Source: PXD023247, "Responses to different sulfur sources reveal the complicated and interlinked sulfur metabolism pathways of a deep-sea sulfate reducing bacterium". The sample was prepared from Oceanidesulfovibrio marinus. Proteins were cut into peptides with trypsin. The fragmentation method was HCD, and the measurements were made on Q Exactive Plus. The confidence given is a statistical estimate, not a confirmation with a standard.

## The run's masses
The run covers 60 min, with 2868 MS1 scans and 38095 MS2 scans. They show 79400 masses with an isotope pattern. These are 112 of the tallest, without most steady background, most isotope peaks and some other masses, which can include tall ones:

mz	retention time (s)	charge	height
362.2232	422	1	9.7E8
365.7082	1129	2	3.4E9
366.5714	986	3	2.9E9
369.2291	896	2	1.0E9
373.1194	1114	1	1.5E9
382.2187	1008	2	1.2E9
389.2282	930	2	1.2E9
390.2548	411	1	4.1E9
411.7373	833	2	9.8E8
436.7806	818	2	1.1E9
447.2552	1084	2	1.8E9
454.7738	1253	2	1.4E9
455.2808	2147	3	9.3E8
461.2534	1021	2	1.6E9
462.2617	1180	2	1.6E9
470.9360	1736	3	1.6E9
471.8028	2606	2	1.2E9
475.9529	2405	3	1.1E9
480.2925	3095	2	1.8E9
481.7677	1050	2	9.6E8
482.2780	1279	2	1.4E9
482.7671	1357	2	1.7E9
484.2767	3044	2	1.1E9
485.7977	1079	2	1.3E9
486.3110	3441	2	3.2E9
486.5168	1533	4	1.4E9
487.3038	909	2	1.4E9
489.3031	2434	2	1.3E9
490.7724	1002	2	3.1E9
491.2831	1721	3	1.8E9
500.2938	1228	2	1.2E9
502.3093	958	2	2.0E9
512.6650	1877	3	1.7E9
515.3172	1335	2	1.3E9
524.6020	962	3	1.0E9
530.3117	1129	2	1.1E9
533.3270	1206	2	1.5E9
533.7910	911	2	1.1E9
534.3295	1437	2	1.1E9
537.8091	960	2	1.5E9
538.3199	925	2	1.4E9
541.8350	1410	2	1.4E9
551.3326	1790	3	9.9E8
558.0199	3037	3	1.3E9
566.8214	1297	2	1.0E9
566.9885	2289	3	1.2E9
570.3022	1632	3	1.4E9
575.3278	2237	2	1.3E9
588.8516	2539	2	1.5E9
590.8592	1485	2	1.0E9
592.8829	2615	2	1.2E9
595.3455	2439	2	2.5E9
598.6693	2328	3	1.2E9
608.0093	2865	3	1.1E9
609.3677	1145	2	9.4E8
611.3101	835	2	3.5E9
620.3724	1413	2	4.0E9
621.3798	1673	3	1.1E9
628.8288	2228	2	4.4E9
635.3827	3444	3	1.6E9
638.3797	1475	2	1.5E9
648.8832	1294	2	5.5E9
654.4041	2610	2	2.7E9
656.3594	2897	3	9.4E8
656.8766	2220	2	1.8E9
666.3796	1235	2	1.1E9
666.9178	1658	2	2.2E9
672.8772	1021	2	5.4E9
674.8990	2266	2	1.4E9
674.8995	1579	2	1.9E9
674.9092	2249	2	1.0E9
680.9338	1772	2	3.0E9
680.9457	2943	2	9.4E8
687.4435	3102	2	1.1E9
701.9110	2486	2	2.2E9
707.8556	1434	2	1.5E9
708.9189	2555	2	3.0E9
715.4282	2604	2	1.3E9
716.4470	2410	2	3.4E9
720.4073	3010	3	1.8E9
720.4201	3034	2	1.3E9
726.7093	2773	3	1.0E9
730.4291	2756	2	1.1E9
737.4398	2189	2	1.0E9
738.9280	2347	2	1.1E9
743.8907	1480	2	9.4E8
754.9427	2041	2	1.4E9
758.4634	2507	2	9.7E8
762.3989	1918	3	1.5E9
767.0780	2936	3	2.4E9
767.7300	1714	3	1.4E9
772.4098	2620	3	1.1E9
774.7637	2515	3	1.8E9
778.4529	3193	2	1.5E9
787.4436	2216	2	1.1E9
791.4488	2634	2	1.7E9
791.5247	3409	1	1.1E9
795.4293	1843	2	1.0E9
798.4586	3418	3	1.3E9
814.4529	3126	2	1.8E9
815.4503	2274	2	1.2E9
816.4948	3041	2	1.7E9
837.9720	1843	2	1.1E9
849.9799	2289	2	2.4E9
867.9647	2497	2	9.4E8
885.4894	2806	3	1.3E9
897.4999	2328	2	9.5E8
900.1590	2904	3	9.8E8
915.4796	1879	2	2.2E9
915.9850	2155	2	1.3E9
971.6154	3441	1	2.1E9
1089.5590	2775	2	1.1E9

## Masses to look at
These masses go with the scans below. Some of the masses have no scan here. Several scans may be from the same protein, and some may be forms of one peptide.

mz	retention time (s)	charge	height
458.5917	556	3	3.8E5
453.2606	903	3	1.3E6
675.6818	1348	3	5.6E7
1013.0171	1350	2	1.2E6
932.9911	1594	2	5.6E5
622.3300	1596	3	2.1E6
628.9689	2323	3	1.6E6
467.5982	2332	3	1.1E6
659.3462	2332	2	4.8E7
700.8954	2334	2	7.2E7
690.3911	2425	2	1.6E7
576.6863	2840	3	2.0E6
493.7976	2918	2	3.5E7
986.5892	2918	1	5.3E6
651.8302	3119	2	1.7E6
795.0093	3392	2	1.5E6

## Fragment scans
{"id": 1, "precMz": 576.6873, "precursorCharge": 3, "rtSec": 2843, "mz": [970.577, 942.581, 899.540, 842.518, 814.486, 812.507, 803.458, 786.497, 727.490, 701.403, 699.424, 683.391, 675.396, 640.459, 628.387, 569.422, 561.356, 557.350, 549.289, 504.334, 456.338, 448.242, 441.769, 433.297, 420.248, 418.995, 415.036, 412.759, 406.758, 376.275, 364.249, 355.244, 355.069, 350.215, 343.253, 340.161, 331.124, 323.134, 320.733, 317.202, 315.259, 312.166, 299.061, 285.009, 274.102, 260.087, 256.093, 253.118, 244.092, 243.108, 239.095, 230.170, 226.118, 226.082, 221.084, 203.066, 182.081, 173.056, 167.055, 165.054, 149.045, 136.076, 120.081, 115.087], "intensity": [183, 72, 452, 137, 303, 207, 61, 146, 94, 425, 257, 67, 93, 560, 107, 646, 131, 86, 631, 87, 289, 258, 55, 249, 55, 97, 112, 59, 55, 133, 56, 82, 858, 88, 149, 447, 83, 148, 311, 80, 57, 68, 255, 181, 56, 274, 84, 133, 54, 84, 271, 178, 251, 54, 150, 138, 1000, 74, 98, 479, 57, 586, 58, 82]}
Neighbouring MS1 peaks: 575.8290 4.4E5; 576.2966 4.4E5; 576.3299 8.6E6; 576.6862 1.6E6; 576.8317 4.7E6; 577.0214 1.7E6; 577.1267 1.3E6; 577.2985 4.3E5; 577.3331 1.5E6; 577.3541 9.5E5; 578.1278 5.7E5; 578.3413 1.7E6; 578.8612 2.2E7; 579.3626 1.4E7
Best hit: [+229.1629]-GEIVALLGANGAGK[+229.1629] (highly likely)
From: ABC transporter ATP-binding protein (DQK91_13675, A0A6P1ZGS9)
Annotated peaks:
699.424 → b5
433.297 → y2
812.507 → b6
230.170 → intact tag
376.275 → y1
561.356 → y4
628.387 → b4
675.396 → y5
504.334 → y3
803.458 → y7

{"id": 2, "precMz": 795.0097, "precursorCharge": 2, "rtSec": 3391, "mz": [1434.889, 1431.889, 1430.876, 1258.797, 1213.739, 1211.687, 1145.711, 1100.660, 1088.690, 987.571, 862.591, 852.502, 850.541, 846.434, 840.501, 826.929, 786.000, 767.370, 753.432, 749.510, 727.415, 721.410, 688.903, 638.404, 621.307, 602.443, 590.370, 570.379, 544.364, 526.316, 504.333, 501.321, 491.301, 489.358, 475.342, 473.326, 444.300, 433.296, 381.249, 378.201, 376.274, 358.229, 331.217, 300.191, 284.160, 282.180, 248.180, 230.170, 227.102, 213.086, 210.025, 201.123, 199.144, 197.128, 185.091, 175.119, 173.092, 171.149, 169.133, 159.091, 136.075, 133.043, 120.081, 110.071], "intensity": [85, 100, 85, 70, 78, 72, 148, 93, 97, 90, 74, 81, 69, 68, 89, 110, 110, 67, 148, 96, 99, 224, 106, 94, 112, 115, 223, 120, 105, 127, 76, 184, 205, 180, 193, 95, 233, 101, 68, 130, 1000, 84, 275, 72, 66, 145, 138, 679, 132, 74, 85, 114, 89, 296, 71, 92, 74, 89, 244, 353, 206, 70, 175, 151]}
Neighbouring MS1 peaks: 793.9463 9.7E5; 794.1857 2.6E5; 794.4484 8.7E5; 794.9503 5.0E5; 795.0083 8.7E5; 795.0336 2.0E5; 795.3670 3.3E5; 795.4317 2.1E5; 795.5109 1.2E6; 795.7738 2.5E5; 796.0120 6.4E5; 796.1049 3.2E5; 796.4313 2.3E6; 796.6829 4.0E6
Best hit: [+229.1629]-TLGPELFIIK[+229.1629] (almost certain)
From: N-(5'-phosphoribosyl)anthranilate isomerase (trpF, A0ABX6NEM7)
Annotated peaks:
376.274 → y1
230.170 → intact tag
331.217 → b1
444.300 → b2
501.321 → b3
489.358 → y2
120.081 → Imm-F
1145.711 → y8
602.443 → y3
786.000 → prec-H2O 2+
727.415 → b5
1088.690 → y7
749.510 → y4
473.326 → a3
1100.660 → b8
987.571 → b7
840.501 → b6
1213.739 → b9
862.591 → y5
1258.797 → y9

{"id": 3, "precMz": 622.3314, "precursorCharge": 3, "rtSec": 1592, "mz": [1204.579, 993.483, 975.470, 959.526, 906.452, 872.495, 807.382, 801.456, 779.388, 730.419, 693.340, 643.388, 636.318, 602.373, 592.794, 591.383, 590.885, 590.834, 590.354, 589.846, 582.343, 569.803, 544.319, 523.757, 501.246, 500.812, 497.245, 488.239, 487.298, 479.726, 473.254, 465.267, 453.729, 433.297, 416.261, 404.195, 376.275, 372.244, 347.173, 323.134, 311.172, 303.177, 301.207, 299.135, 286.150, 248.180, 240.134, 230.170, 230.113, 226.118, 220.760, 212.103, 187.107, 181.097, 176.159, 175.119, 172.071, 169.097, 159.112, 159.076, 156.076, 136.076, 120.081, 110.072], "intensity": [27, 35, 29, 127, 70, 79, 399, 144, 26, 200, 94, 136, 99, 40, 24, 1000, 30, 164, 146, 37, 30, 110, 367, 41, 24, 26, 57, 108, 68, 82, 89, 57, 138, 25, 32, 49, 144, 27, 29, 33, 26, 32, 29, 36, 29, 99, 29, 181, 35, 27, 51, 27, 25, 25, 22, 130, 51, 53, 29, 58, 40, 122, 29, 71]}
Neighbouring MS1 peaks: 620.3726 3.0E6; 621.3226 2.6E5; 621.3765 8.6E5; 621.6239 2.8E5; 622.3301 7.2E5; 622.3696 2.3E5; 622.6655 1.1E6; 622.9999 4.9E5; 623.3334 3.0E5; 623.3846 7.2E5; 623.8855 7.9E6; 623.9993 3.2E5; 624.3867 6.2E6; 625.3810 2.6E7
Best hit: [+229.1629]-NEYGNVSAASVGAIQR (almost certain)
From: DUF853 family protein (E8L03_16895, A0ABX6NJV7)
Annotated peaks:
807.382 → b5
544.319 → y5
730.419 → y7
230.170 → intact tag
801.456 → y8
643.388 → y6
175.119 → y1
959.526 → y10
136.076 → Imm-Y
636.318 → b3
693.340 → b4
473.254 → b2
872.495 → y9
906.452 → b6
487.298 → y4
159.076 → int SA
169.097 → int VS-H2O
172.071 → int GN
230.113 → int SAA
993.483 → b7
303.177 → y2
416.261 → y3
286.150 → y2-NH3
975.470 → b7-H2O
159.112 → int VS-CO
1204.579 → b10-H2O
212.103 → int SAA-H2O
779.388 → a5
187.107 → int VS

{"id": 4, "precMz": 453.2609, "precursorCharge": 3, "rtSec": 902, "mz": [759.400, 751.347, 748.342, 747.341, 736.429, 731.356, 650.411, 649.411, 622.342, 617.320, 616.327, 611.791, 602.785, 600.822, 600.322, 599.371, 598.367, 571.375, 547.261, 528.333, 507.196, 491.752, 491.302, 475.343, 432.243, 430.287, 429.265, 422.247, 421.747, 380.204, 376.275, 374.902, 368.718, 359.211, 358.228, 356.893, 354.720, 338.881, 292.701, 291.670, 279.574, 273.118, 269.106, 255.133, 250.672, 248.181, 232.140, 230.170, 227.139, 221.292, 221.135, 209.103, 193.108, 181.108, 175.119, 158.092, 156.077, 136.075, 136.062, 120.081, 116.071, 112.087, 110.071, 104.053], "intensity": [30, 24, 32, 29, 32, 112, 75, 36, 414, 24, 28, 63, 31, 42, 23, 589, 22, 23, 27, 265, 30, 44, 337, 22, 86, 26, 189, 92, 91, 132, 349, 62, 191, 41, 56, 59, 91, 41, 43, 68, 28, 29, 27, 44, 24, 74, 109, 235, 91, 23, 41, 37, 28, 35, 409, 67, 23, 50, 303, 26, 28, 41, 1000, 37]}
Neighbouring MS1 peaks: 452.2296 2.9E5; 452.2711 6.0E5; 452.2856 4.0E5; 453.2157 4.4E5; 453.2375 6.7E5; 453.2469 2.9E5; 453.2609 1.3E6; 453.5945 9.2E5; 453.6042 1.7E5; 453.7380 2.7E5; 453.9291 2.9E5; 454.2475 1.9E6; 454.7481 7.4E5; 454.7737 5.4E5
Best hit: [+229.1629]-QAVAHMDK[+229.1629] (almost certain)
From: Universal stress protein (E8L03_01150, A0ABX6NB88)
Annotated peaks:
110.071 → Imm-H
599.371 → b4
622.342 → y3
376.275 → y1
491.302 → y2
528.333 → b3
230.170 → intact tag
368.718 → b5 2+
429.265 → b2
380.204 → y4 2+
358.228 → b1
491.752 → b7 2+
209.103 → int AH
104.053 → Imm-M
181.108 → int AH-CO
736.429 → b5
759.400 → y4
269.106 → int HM
571.375 → a4

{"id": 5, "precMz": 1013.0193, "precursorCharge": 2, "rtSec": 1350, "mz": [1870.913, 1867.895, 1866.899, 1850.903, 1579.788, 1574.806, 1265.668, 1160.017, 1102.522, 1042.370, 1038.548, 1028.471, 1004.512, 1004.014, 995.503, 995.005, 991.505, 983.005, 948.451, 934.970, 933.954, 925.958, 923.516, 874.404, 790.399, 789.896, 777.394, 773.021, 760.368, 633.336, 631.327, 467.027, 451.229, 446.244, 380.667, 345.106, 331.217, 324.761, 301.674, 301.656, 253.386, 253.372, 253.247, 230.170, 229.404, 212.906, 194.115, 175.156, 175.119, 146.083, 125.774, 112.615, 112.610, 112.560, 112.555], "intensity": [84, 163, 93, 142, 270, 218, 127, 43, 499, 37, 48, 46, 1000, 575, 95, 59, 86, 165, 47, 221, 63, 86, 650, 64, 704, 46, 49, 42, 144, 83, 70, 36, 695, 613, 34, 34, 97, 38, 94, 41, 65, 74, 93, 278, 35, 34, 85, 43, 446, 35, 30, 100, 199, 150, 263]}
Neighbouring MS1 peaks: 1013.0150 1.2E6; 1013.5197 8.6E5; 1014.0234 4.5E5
Best hit: [+229.1629]-TDGQENIDK[+229.1629]DFER (almost certain)
From: ABC transporter ATP-binding protein (DQK91_13675, A0A6P1ZGS9)
Annotated peaks:
1004.512 → prec-NH3 2+
790.399 → y11 2+
451.229 → y3
923.516 → y5
446.244 → b2
1004.014 → prec-H2O 2+
1102.522 → b8
175.119 → y1
230.170 → intact tag
1579.788 → y11
1574.806 → b10
760.368 → b5
1850.903 → b12
1265.668 → y8
331.217 → b1
925.958 → b12 2+
633.336 → y8 2+
631.327 → b4
874.404 → b6
1038.548 → y6

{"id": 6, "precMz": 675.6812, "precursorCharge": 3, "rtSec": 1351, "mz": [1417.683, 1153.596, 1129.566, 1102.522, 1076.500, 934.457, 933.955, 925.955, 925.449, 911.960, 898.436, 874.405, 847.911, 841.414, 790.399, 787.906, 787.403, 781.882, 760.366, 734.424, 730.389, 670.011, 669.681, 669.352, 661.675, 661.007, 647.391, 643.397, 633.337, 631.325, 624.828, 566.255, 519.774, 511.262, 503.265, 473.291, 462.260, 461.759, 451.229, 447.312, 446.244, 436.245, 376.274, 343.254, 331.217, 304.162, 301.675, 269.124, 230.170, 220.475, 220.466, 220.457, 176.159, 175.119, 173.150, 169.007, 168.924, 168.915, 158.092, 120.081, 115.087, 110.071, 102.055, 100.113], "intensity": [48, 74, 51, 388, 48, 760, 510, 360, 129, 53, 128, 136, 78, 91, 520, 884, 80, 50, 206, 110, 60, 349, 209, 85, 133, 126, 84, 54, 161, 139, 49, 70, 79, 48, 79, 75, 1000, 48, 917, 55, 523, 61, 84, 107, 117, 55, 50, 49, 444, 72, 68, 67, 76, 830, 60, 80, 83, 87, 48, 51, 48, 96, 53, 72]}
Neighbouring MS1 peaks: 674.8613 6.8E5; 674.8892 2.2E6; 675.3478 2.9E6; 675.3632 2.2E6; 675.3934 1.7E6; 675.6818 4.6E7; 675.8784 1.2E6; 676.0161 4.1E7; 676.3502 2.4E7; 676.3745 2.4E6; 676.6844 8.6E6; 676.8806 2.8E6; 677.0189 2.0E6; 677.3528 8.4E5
Same neutral mass as scan 5, at another charge and at about the same time. The peaks in common include that scan's b5, b6, b8, b12 2+, y1, y3, y8 2+ and y11 2+.
Best hit: [+229.1629]-TDGQENIDK[+229.1629]DFER (almost certain)
From: ABC transporter ATP-binding protein (DQK91_13675, A0A6P1ZGS9)
Annotated peaks:
462.260 → y5 2+
451.229 → y3
787.906 → b10 2+
175.119 → y1
446.244 → b2
790.399 → y11 2+
230.170 → intact tag
1102.522 → b8
925.955 → b12 2+
670.011 → prec-NH3 3+
669.681 → prec-H2O 3+
760.366 → b5
633.337 → y8 2+
631.325 → b4
874.405 → b6
331.217 → b1
503.265 → b3
519.774 → y6 2+
847.911 → y12 2+
473.291 → int DK[+229.1629]
566.255 → y4
730.389 → b9 2+
304.162 → y2
102.055 → Imm-E
120.081 → Imm-F
781.882 → y11-NH3 2+
624.828 → y8-NH3 2+
511.262 → y6-NH3 2+
158.092 → y1-NH3

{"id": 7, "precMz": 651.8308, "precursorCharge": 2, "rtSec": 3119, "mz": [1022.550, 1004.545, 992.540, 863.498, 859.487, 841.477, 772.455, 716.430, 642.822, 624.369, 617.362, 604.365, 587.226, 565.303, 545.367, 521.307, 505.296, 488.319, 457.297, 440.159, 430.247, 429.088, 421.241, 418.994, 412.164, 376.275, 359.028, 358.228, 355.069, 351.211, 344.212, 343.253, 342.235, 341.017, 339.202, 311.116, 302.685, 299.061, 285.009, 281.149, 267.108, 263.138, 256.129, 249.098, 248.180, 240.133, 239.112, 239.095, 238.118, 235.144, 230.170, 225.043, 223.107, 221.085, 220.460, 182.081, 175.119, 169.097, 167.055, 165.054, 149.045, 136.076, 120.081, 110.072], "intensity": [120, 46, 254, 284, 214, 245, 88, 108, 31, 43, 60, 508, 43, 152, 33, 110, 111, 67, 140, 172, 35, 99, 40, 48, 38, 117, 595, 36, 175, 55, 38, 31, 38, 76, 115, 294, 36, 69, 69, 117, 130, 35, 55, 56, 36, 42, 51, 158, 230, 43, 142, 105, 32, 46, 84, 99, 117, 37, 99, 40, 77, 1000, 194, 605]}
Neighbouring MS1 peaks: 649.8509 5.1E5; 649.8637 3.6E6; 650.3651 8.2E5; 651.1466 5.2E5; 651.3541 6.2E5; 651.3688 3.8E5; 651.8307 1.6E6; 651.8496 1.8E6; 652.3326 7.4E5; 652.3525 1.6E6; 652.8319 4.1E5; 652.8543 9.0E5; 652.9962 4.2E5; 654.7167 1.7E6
Best hit: [+42.0106]-MHEFVELLSR (almost certain)
From: Serine hydroxymethyltransferase (glyA, A0ABX6NLR3)
Annotated peaks:
110.072 → Imm-H
311.116 → b2
863.498 → y7
992.540 → y8
120.081 → Imm-F
440.159 → b3
565.303 → y9 2+
175.119 → y1
716.430 → y6
488.319 → y4
617.362 → y5
587.226 → b4
412.164 → a3
642.822 → prec-H2O 2+

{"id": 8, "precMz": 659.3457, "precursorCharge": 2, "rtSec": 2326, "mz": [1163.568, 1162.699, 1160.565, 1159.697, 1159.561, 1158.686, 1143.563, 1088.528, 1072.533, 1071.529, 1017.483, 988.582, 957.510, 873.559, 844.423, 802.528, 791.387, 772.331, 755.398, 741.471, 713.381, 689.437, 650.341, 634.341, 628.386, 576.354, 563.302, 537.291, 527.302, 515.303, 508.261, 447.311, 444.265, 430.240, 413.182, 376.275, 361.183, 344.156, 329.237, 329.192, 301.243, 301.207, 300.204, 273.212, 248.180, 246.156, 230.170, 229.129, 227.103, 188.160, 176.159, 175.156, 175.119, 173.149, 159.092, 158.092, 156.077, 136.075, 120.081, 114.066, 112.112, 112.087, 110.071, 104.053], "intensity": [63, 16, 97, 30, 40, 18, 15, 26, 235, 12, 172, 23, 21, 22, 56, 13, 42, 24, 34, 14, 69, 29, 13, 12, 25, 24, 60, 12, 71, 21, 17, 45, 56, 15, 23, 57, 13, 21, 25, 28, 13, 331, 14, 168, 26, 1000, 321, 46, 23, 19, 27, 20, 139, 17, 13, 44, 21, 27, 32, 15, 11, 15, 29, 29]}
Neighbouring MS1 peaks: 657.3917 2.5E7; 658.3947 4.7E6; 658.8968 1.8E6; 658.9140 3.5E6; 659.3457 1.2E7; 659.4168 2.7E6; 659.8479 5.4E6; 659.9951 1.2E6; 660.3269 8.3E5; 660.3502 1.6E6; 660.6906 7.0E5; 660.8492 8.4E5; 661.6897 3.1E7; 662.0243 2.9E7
Best hit: [+229.1629]-APEWMLDAR (almost certain)
From: Universal stress protein (E8L03_01150, A0ABX6NB88)
Annotated peaks:
246.156 → y2
301.207 → b1
230.170 → intact tag
1072.533 → b7
1017.483 → y8
273.212 → a1
175.119 → y1
527.302 → b3
713.381 → b4
844.423 → b5
229.129 → y2-NH3
158.092 → y1-NH3
791.387 → y6
104.053 → Imm-M
772.331 → int PEWMLD
413.182 → int PEW
227.103 → int PE
957.510 → b6
344.156 → y3-NH3
112.087 → Imm-R-NH3
1143.563 → b8
650.341 → prec-H2O 2+
361.183 → y3
159.092 → Imm-W

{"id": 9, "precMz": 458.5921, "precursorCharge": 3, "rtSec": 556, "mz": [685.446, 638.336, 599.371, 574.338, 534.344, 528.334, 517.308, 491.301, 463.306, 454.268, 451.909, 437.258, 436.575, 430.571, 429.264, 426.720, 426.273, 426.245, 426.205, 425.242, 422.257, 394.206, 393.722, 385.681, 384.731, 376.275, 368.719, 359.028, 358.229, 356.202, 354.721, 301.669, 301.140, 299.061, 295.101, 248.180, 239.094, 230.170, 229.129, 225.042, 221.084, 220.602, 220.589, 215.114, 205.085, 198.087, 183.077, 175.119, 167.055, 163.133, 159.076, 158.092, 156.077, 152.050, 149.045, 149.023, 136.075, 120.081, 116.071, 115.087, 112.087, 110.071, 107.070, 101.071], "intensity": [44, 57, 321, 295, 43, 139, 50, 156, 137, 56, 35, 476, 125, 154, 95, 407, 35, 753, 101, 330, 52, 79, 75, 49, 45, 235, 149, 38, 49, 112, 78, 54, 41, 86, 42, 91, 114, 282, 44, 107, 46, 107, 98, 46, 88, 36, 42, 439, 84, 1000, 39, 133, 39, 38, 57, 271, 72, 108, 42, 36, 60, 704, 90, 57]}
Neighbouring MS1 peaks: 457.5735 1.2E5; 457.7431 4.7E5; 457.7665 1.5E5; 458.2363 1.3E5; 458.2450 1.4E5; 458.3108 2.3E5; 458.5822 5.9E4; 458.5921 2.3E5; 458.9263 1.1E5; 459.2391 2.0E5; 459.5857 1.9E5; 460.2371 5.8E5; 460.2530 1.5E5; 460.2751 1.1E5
Relative to scan 4, the neutral mass is about 15.99 Da heavier. The peaks in common include that scan's b1, b2, b3, b4, b5 2+, y1 and y2. Moved by the same mass: that scan's y3 to 638.336.
Best hit: [+229.1629]-QAVAHM[+15.9949]DK[+229.1629] (almost certain)
From: Universal stress protein (E8L03_01150, A0ABX6NB88)
Annotated peaks:
110.071 → Imm-H
437.258 → prec-CH4SO 3+
599.371 → b4
574.338 → y3-CH4SO
230.170 → intact tag
376.275 → y1
491.301 → y2
368.719 → b5 2+
528.334 → b3
429.264 → b2
638.336 → y3
101.071 → Imm-Q
358.229 → b1

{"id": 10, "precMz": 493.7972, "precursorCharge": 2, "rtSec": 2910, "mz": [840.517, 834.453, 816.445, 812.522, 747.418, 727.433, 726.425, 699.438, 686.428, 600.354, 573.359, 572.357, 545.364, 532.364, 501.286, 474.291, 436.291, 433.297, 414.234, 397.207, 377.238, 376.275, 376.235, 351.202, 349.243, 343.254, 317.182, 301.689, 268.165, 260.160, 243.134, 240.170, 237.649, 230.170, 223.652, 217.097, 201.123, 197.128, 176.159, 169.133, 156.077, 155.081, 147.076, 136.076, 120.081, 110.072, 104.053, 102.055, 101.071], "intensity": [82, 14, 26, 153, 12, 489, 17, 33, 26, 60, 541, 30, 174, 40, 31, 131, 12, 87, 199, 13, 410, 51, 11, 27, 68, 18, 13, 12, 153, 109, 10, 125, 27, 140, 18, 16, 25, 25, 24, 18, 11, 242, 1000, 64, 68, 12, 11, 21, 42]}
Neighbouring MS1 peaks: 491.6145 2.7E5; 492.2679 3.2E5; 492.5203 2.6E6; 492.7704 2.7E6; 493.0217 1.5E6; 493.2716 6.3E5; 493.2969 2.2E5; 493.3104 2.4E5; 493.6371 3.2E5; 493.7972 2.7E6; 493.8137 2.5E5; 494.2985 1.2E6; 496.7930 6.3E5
Best hit: [+229.1629]-FPVPGIQ (almost certain)
From: Serine hydroxymethyltransferase (glyA, A0ABX6NLR3)
Annotated peaks:
147.076 → y1
573.359 → b3
727.433 → b5
377.238 → b1
155.081 → int PG
414.234 → y4
545.364 → a3
268.165 → int PGI
812.522 → a6
230.170 → intact tag
474.291 → b2
260.160 → y2
840.517 → b6
120.081 → Imm-F
349.243 → a1
101.071 → Imm-Q
699.438 → a5
351.202 → int PVPG
197.128 → int PV
169.133 → int PV-CO
317.182 → y3
397.207 → y4-NH3
243.134 → y2-NH3

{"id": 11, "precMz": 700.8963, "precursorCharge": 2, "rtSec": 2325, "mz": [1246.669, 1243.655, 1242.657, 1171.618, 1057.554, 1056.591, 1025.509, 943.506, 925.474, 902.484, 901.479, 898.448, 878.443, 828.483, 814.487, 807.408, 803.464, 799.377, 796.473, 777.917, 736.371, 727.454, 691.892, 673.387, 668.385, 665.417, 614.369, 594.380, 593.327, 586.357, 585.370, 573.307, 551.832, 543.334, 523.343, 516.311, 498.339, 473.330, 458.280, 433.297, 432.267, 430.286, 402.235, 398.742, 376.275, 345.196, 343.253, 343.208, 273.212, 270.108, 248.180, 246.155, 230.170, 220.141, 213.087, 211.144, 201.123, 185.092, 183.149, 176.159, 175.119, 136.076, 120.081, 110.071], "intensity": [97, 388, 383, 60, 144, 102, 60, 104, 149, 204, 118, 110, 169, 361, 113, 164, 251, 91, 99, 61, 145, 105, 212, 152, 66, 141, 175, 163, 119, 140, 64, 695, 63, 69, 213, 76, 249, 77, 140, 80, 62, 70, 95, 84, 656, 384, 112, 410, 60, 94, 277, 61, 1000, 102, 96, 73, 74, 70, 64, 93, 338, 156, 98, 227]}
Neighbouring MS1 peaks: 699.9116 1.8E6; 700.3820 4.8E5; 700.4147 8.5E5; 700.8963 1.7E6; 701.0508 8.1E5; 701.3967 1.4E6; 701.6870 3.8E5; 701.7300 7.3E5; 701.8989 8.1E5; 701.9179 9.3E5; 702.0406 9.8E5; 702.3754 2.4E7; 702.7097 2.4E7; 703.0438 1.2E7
Best hit: [+229.1629]-DLDYAAFK[+229.1629] (almost certain)
From: Serine hydroxymethyltransferase (glyA, A0ABX6NLR3)
Annotated peaks:
230.170 → intact tag
573.307 → b3
376.275 → y1
345.196 → b1
828.483 → y5
523.343 → y2
691.892 → prec-H2O 2+
878.443 → b6
807.408 → b5
594.380 → y3
136.076 → Imm-Y
736.371 → b4
665.417 → y4
458.280 → b2
943.506 → y6
1056.591 → y7
120.081 → Imm-F
430.286 → a2
1025.509 → b7

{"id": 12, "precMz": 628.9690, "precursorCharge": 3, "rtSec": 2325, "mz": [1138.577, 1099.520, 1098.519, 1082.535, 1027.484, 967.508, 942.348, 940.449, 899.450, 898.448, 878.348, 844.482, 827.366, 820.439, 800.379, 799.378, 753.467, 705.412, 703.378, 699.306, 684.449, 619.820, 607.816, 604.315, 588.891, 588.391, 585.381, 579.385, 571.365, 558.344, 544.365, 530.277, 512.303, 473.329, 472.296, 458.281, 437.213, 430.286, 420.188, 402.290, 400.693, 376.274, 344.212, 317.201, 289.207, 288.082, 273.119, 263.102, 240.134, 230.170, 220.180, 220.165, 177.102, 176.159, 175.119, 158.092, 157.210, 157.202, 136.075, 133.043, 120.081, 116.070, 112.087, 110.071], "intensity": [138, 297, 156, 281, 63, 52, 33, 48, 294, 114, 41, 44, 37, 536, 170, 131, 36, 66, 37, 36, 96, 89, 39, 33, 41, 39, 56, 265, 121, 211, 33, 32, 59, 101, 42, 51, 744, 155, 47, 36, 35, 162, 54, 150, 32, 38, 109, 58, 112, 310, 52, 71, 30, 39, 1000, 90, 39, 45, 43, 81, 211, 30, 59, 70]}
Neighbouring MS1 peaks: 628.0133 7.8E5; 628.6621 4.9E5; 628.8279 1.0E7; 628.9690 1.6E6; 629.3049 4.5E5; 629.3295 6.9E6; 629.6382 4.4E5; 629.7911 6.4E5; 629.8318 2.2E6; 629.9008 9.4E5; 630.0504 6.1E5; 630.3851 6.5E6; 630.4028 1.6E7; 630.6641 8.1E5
Best hit: [+229.1629]-DILLC[+57.0215]VDDTDSSM[+15.9949]R (highly likely)
From: Universal stress protein (E8L03_01150, A0ABX6NB88)
Annotated peaks:
175.119 → y1
230.170 → intact tag
430.286 → a2
317.201 → a1
571.365 → b3
684.449 → b4
158.092 → y1-NH3
133.043 → Imm-C(cam)
112.087 → Imm-R-NH3
458.281 → b2
844.482 → b5
878.348 → y8-CH4SO
942.348 → y8
Probably mixed in: [+229.1629]-SIQFDFDR, 2+, precursor 628.83. Ions: y3 437.213, b3 558.344, y5 699.306, b4 705.412, b5 820.439, y6 827.366, y7 940.449, b6 967.508, b7 1082.535

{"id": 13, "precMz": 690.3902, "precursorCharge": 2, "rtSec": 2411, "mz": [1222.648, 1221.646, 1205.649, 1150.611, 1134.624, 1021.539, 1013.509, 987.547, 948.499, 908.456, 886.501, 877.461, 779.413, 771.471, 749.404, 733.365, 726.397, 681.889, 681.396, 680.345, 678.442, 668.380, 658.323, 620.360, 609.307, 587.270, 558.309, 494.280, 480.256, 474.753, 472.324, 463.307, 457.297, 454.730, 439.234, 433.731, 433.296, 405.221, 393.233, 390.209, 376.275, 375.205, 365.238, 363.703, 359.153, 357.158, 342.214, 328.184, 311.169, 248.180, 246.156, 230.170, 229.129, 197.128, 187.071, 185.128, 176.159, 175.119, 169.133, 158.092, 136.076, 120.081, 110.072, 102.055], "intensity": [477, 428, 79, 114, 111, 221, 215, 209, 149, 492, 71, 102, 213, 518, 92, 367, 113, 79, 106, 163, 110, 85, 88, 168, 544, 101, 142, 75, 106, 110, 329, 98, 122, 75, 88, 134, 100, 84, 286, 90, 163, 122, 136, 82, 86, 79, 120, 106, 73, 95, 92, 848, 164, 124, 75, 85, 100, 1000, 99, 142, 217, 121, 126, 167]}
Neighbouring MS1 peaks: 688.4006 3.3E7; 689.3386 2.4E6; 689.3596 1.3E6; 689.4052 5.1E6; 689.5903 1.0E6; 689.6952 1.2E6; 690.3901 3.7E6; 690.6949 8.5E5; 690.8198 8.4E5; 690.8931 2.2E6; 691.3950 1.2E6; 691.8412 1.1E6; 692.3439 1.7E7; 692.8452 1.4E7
Best hit: [+229.1629]-YTDAVEILAR (almost certain)
From: Serine hydroxymethyltransferase (glyA, A0ABX6NLR3)
Annotated peaks:
175.119 → y1
230.170 → intact tag
609.307 → b3
771.471 → y7
908.456 → b6
472.324 → y4
393.233 → b1
1021.539 → b7
136.076 → Imm-Y
779.413 → b5
987.547 → y9
102.055 → Imm-E
229.129 → y2-NH3
680.345 → b4
158.092 → y1-NH3
365.238 → a1
342.214 → y3-NH3
1134.624 → b8
246.156 → y2
185.128 → int LA
494.280 → b2
187.071 → int DA
886.501 → y8

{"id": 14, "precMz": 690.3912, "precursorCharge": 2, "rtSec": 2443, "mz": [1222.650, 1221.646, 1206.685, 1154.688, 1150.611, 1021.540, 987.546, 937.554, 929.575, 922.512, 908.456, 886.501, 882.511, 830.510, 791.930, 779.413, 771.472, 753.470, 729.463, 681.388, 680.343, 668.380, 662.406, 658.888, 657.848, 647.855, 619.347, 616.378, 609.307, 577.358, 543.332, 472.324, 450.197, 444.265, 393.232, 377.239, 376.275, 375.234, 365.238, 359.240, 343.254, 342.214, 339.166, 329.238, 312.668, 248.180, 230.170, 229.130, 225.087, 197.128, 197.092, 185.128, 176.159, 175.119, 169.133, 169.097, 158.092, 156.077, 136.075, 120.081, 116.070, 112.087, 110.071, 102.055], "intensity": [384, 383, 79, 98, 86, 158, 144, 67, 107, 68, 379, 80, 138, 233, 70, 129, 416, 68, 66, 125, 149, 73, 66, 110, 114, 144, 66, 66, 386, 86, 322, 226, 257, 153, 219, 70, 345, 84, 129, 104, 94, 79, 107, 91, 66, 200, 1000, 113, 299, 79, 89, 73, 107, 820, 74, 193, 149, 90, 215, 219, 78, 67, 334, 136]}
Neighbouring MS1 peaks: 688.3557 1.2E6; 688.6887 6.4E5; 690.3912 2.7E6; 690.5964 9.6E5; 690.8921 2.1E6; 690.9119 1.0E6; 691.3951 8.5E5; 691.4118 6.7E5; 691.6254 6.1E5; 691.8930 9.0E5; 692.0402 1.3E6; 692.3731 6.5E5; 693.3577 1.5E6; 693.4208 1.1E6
Same precursor as scan 13. Recurring here: scan 13's b5, b6, b7, y1, y4, y7, y8 and y9.
Best hit: [+229.1629]-YTDAVEILAR (almost certain)
From: Serine hydroxymethyltransferase (glyA, A0ABX6NLR3)
Annotated peaks:
230.170 → intact tag
175.119 → y1
771.472 → y7
609.307 → b3
908.456 → b6
472.324 → y4
393.232 → b1
136.075 → Imm-Y
1021.540 → b7
158.092 → y1-NH3
680.343 → b4
987.546 → y9
102.055 → Imm-E
779.413 → b5
365.238 → a1
681.388 → prec-H2O 2+
229.130 → y2-NH3
359.240 → y3
886.501 → y8
342.214 → y3-NH3
112.087 → Imm-R-NH3

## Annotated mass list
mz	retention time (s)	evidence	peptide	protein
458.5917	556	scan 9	[+229.1629]-QAVAHM[+15.9949]DK[+229.1629]	Universal stress protein (A0ABX6NB88)
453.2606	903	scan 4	[+229.1629]-QAVAHMDK[+229.1629]	Universal stress protein (A0ABX6NB88)
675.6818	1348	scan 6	[+229.1629]-TDGQENIDK[+229.1629]DFER	ABC transporter ATP-binding protein (A0A6P1ZGS9)
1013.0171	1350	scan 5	[+229.1629]-TDGQENIDK[+229.1629]DFER	ABC transporter ATP-binding protein (A0A6P1ZGS9)
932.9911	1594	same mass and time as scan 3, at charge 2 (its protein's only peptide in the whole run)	[+229.1629]-NEYGNVSAASVGAIQR	DUF853 family protein (A0ABX6NJV7) (rests on one peptide)
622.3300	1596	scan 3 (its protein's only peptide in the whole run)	[+229.1629]-NEYGNVSAASVGAIQR	DUF853 family protein (A0ABX6NJV7) (rests on one peptide)
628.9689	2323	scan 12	[+229.1629]-DILLC[+57.0215]VDDTDSSM[+15.9949]R	Universal stress protein (A0ABX6NB88)
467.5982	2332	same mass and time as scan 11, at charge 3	[+229.1629]-DLDYAAFK[+229.1629]	glyA
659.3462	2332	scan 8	[+229.1629]-APEWMLDAR	Universal stress protein (A0ABX6NB88)
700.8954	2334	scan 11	[+229.1629]-DLDYAAFK[+229.1629]	glyA
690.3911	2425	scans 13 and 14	[+229.1629]-YTDAVEILAR	glyA
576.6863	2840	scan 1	[+229.1629]-GEIVALLGANGAGK[+229.1629]	ABC transporter ATP-binding protein (A0A6P1ZGS9)
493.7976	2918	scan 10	[+229.1629]-FPVPGIQ	glyA
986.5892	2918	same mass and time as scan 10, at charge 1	[+229.1629]-FPVPGIQ	glyA
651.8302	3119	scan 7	[+42.0106]-MHEFVELLSR	glyA
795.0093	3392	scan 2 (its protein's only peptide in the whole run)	[+229.1629]-TLGPELFIIK[+229.1629]	trpF (rests on one peptide)

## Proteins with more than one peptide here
- Scans 1, 5 and 6: 2 peptides of ABC transporter ATP-binding protein (DQK91_13675, A0A6P1ZGS9). These scans cover residues 28-41 and 112-124 of its 242 residues.
- Scans 4, 8, 9 and 12: 3 peptides of Universal stress protein (E8L03_01150, A0ABX6NB88). These scans cover residues 43-51, 58-65 and 163-176 of its 291 residues.
- Scans 7, 10, 11, 13 and 14: 4 peptides of Serine hydroxymethyltransferase (glyA, A0ABX6NLR3). These scans cover residues 1-10, 70-79, 181-188 and 413-419 of its 419 residues.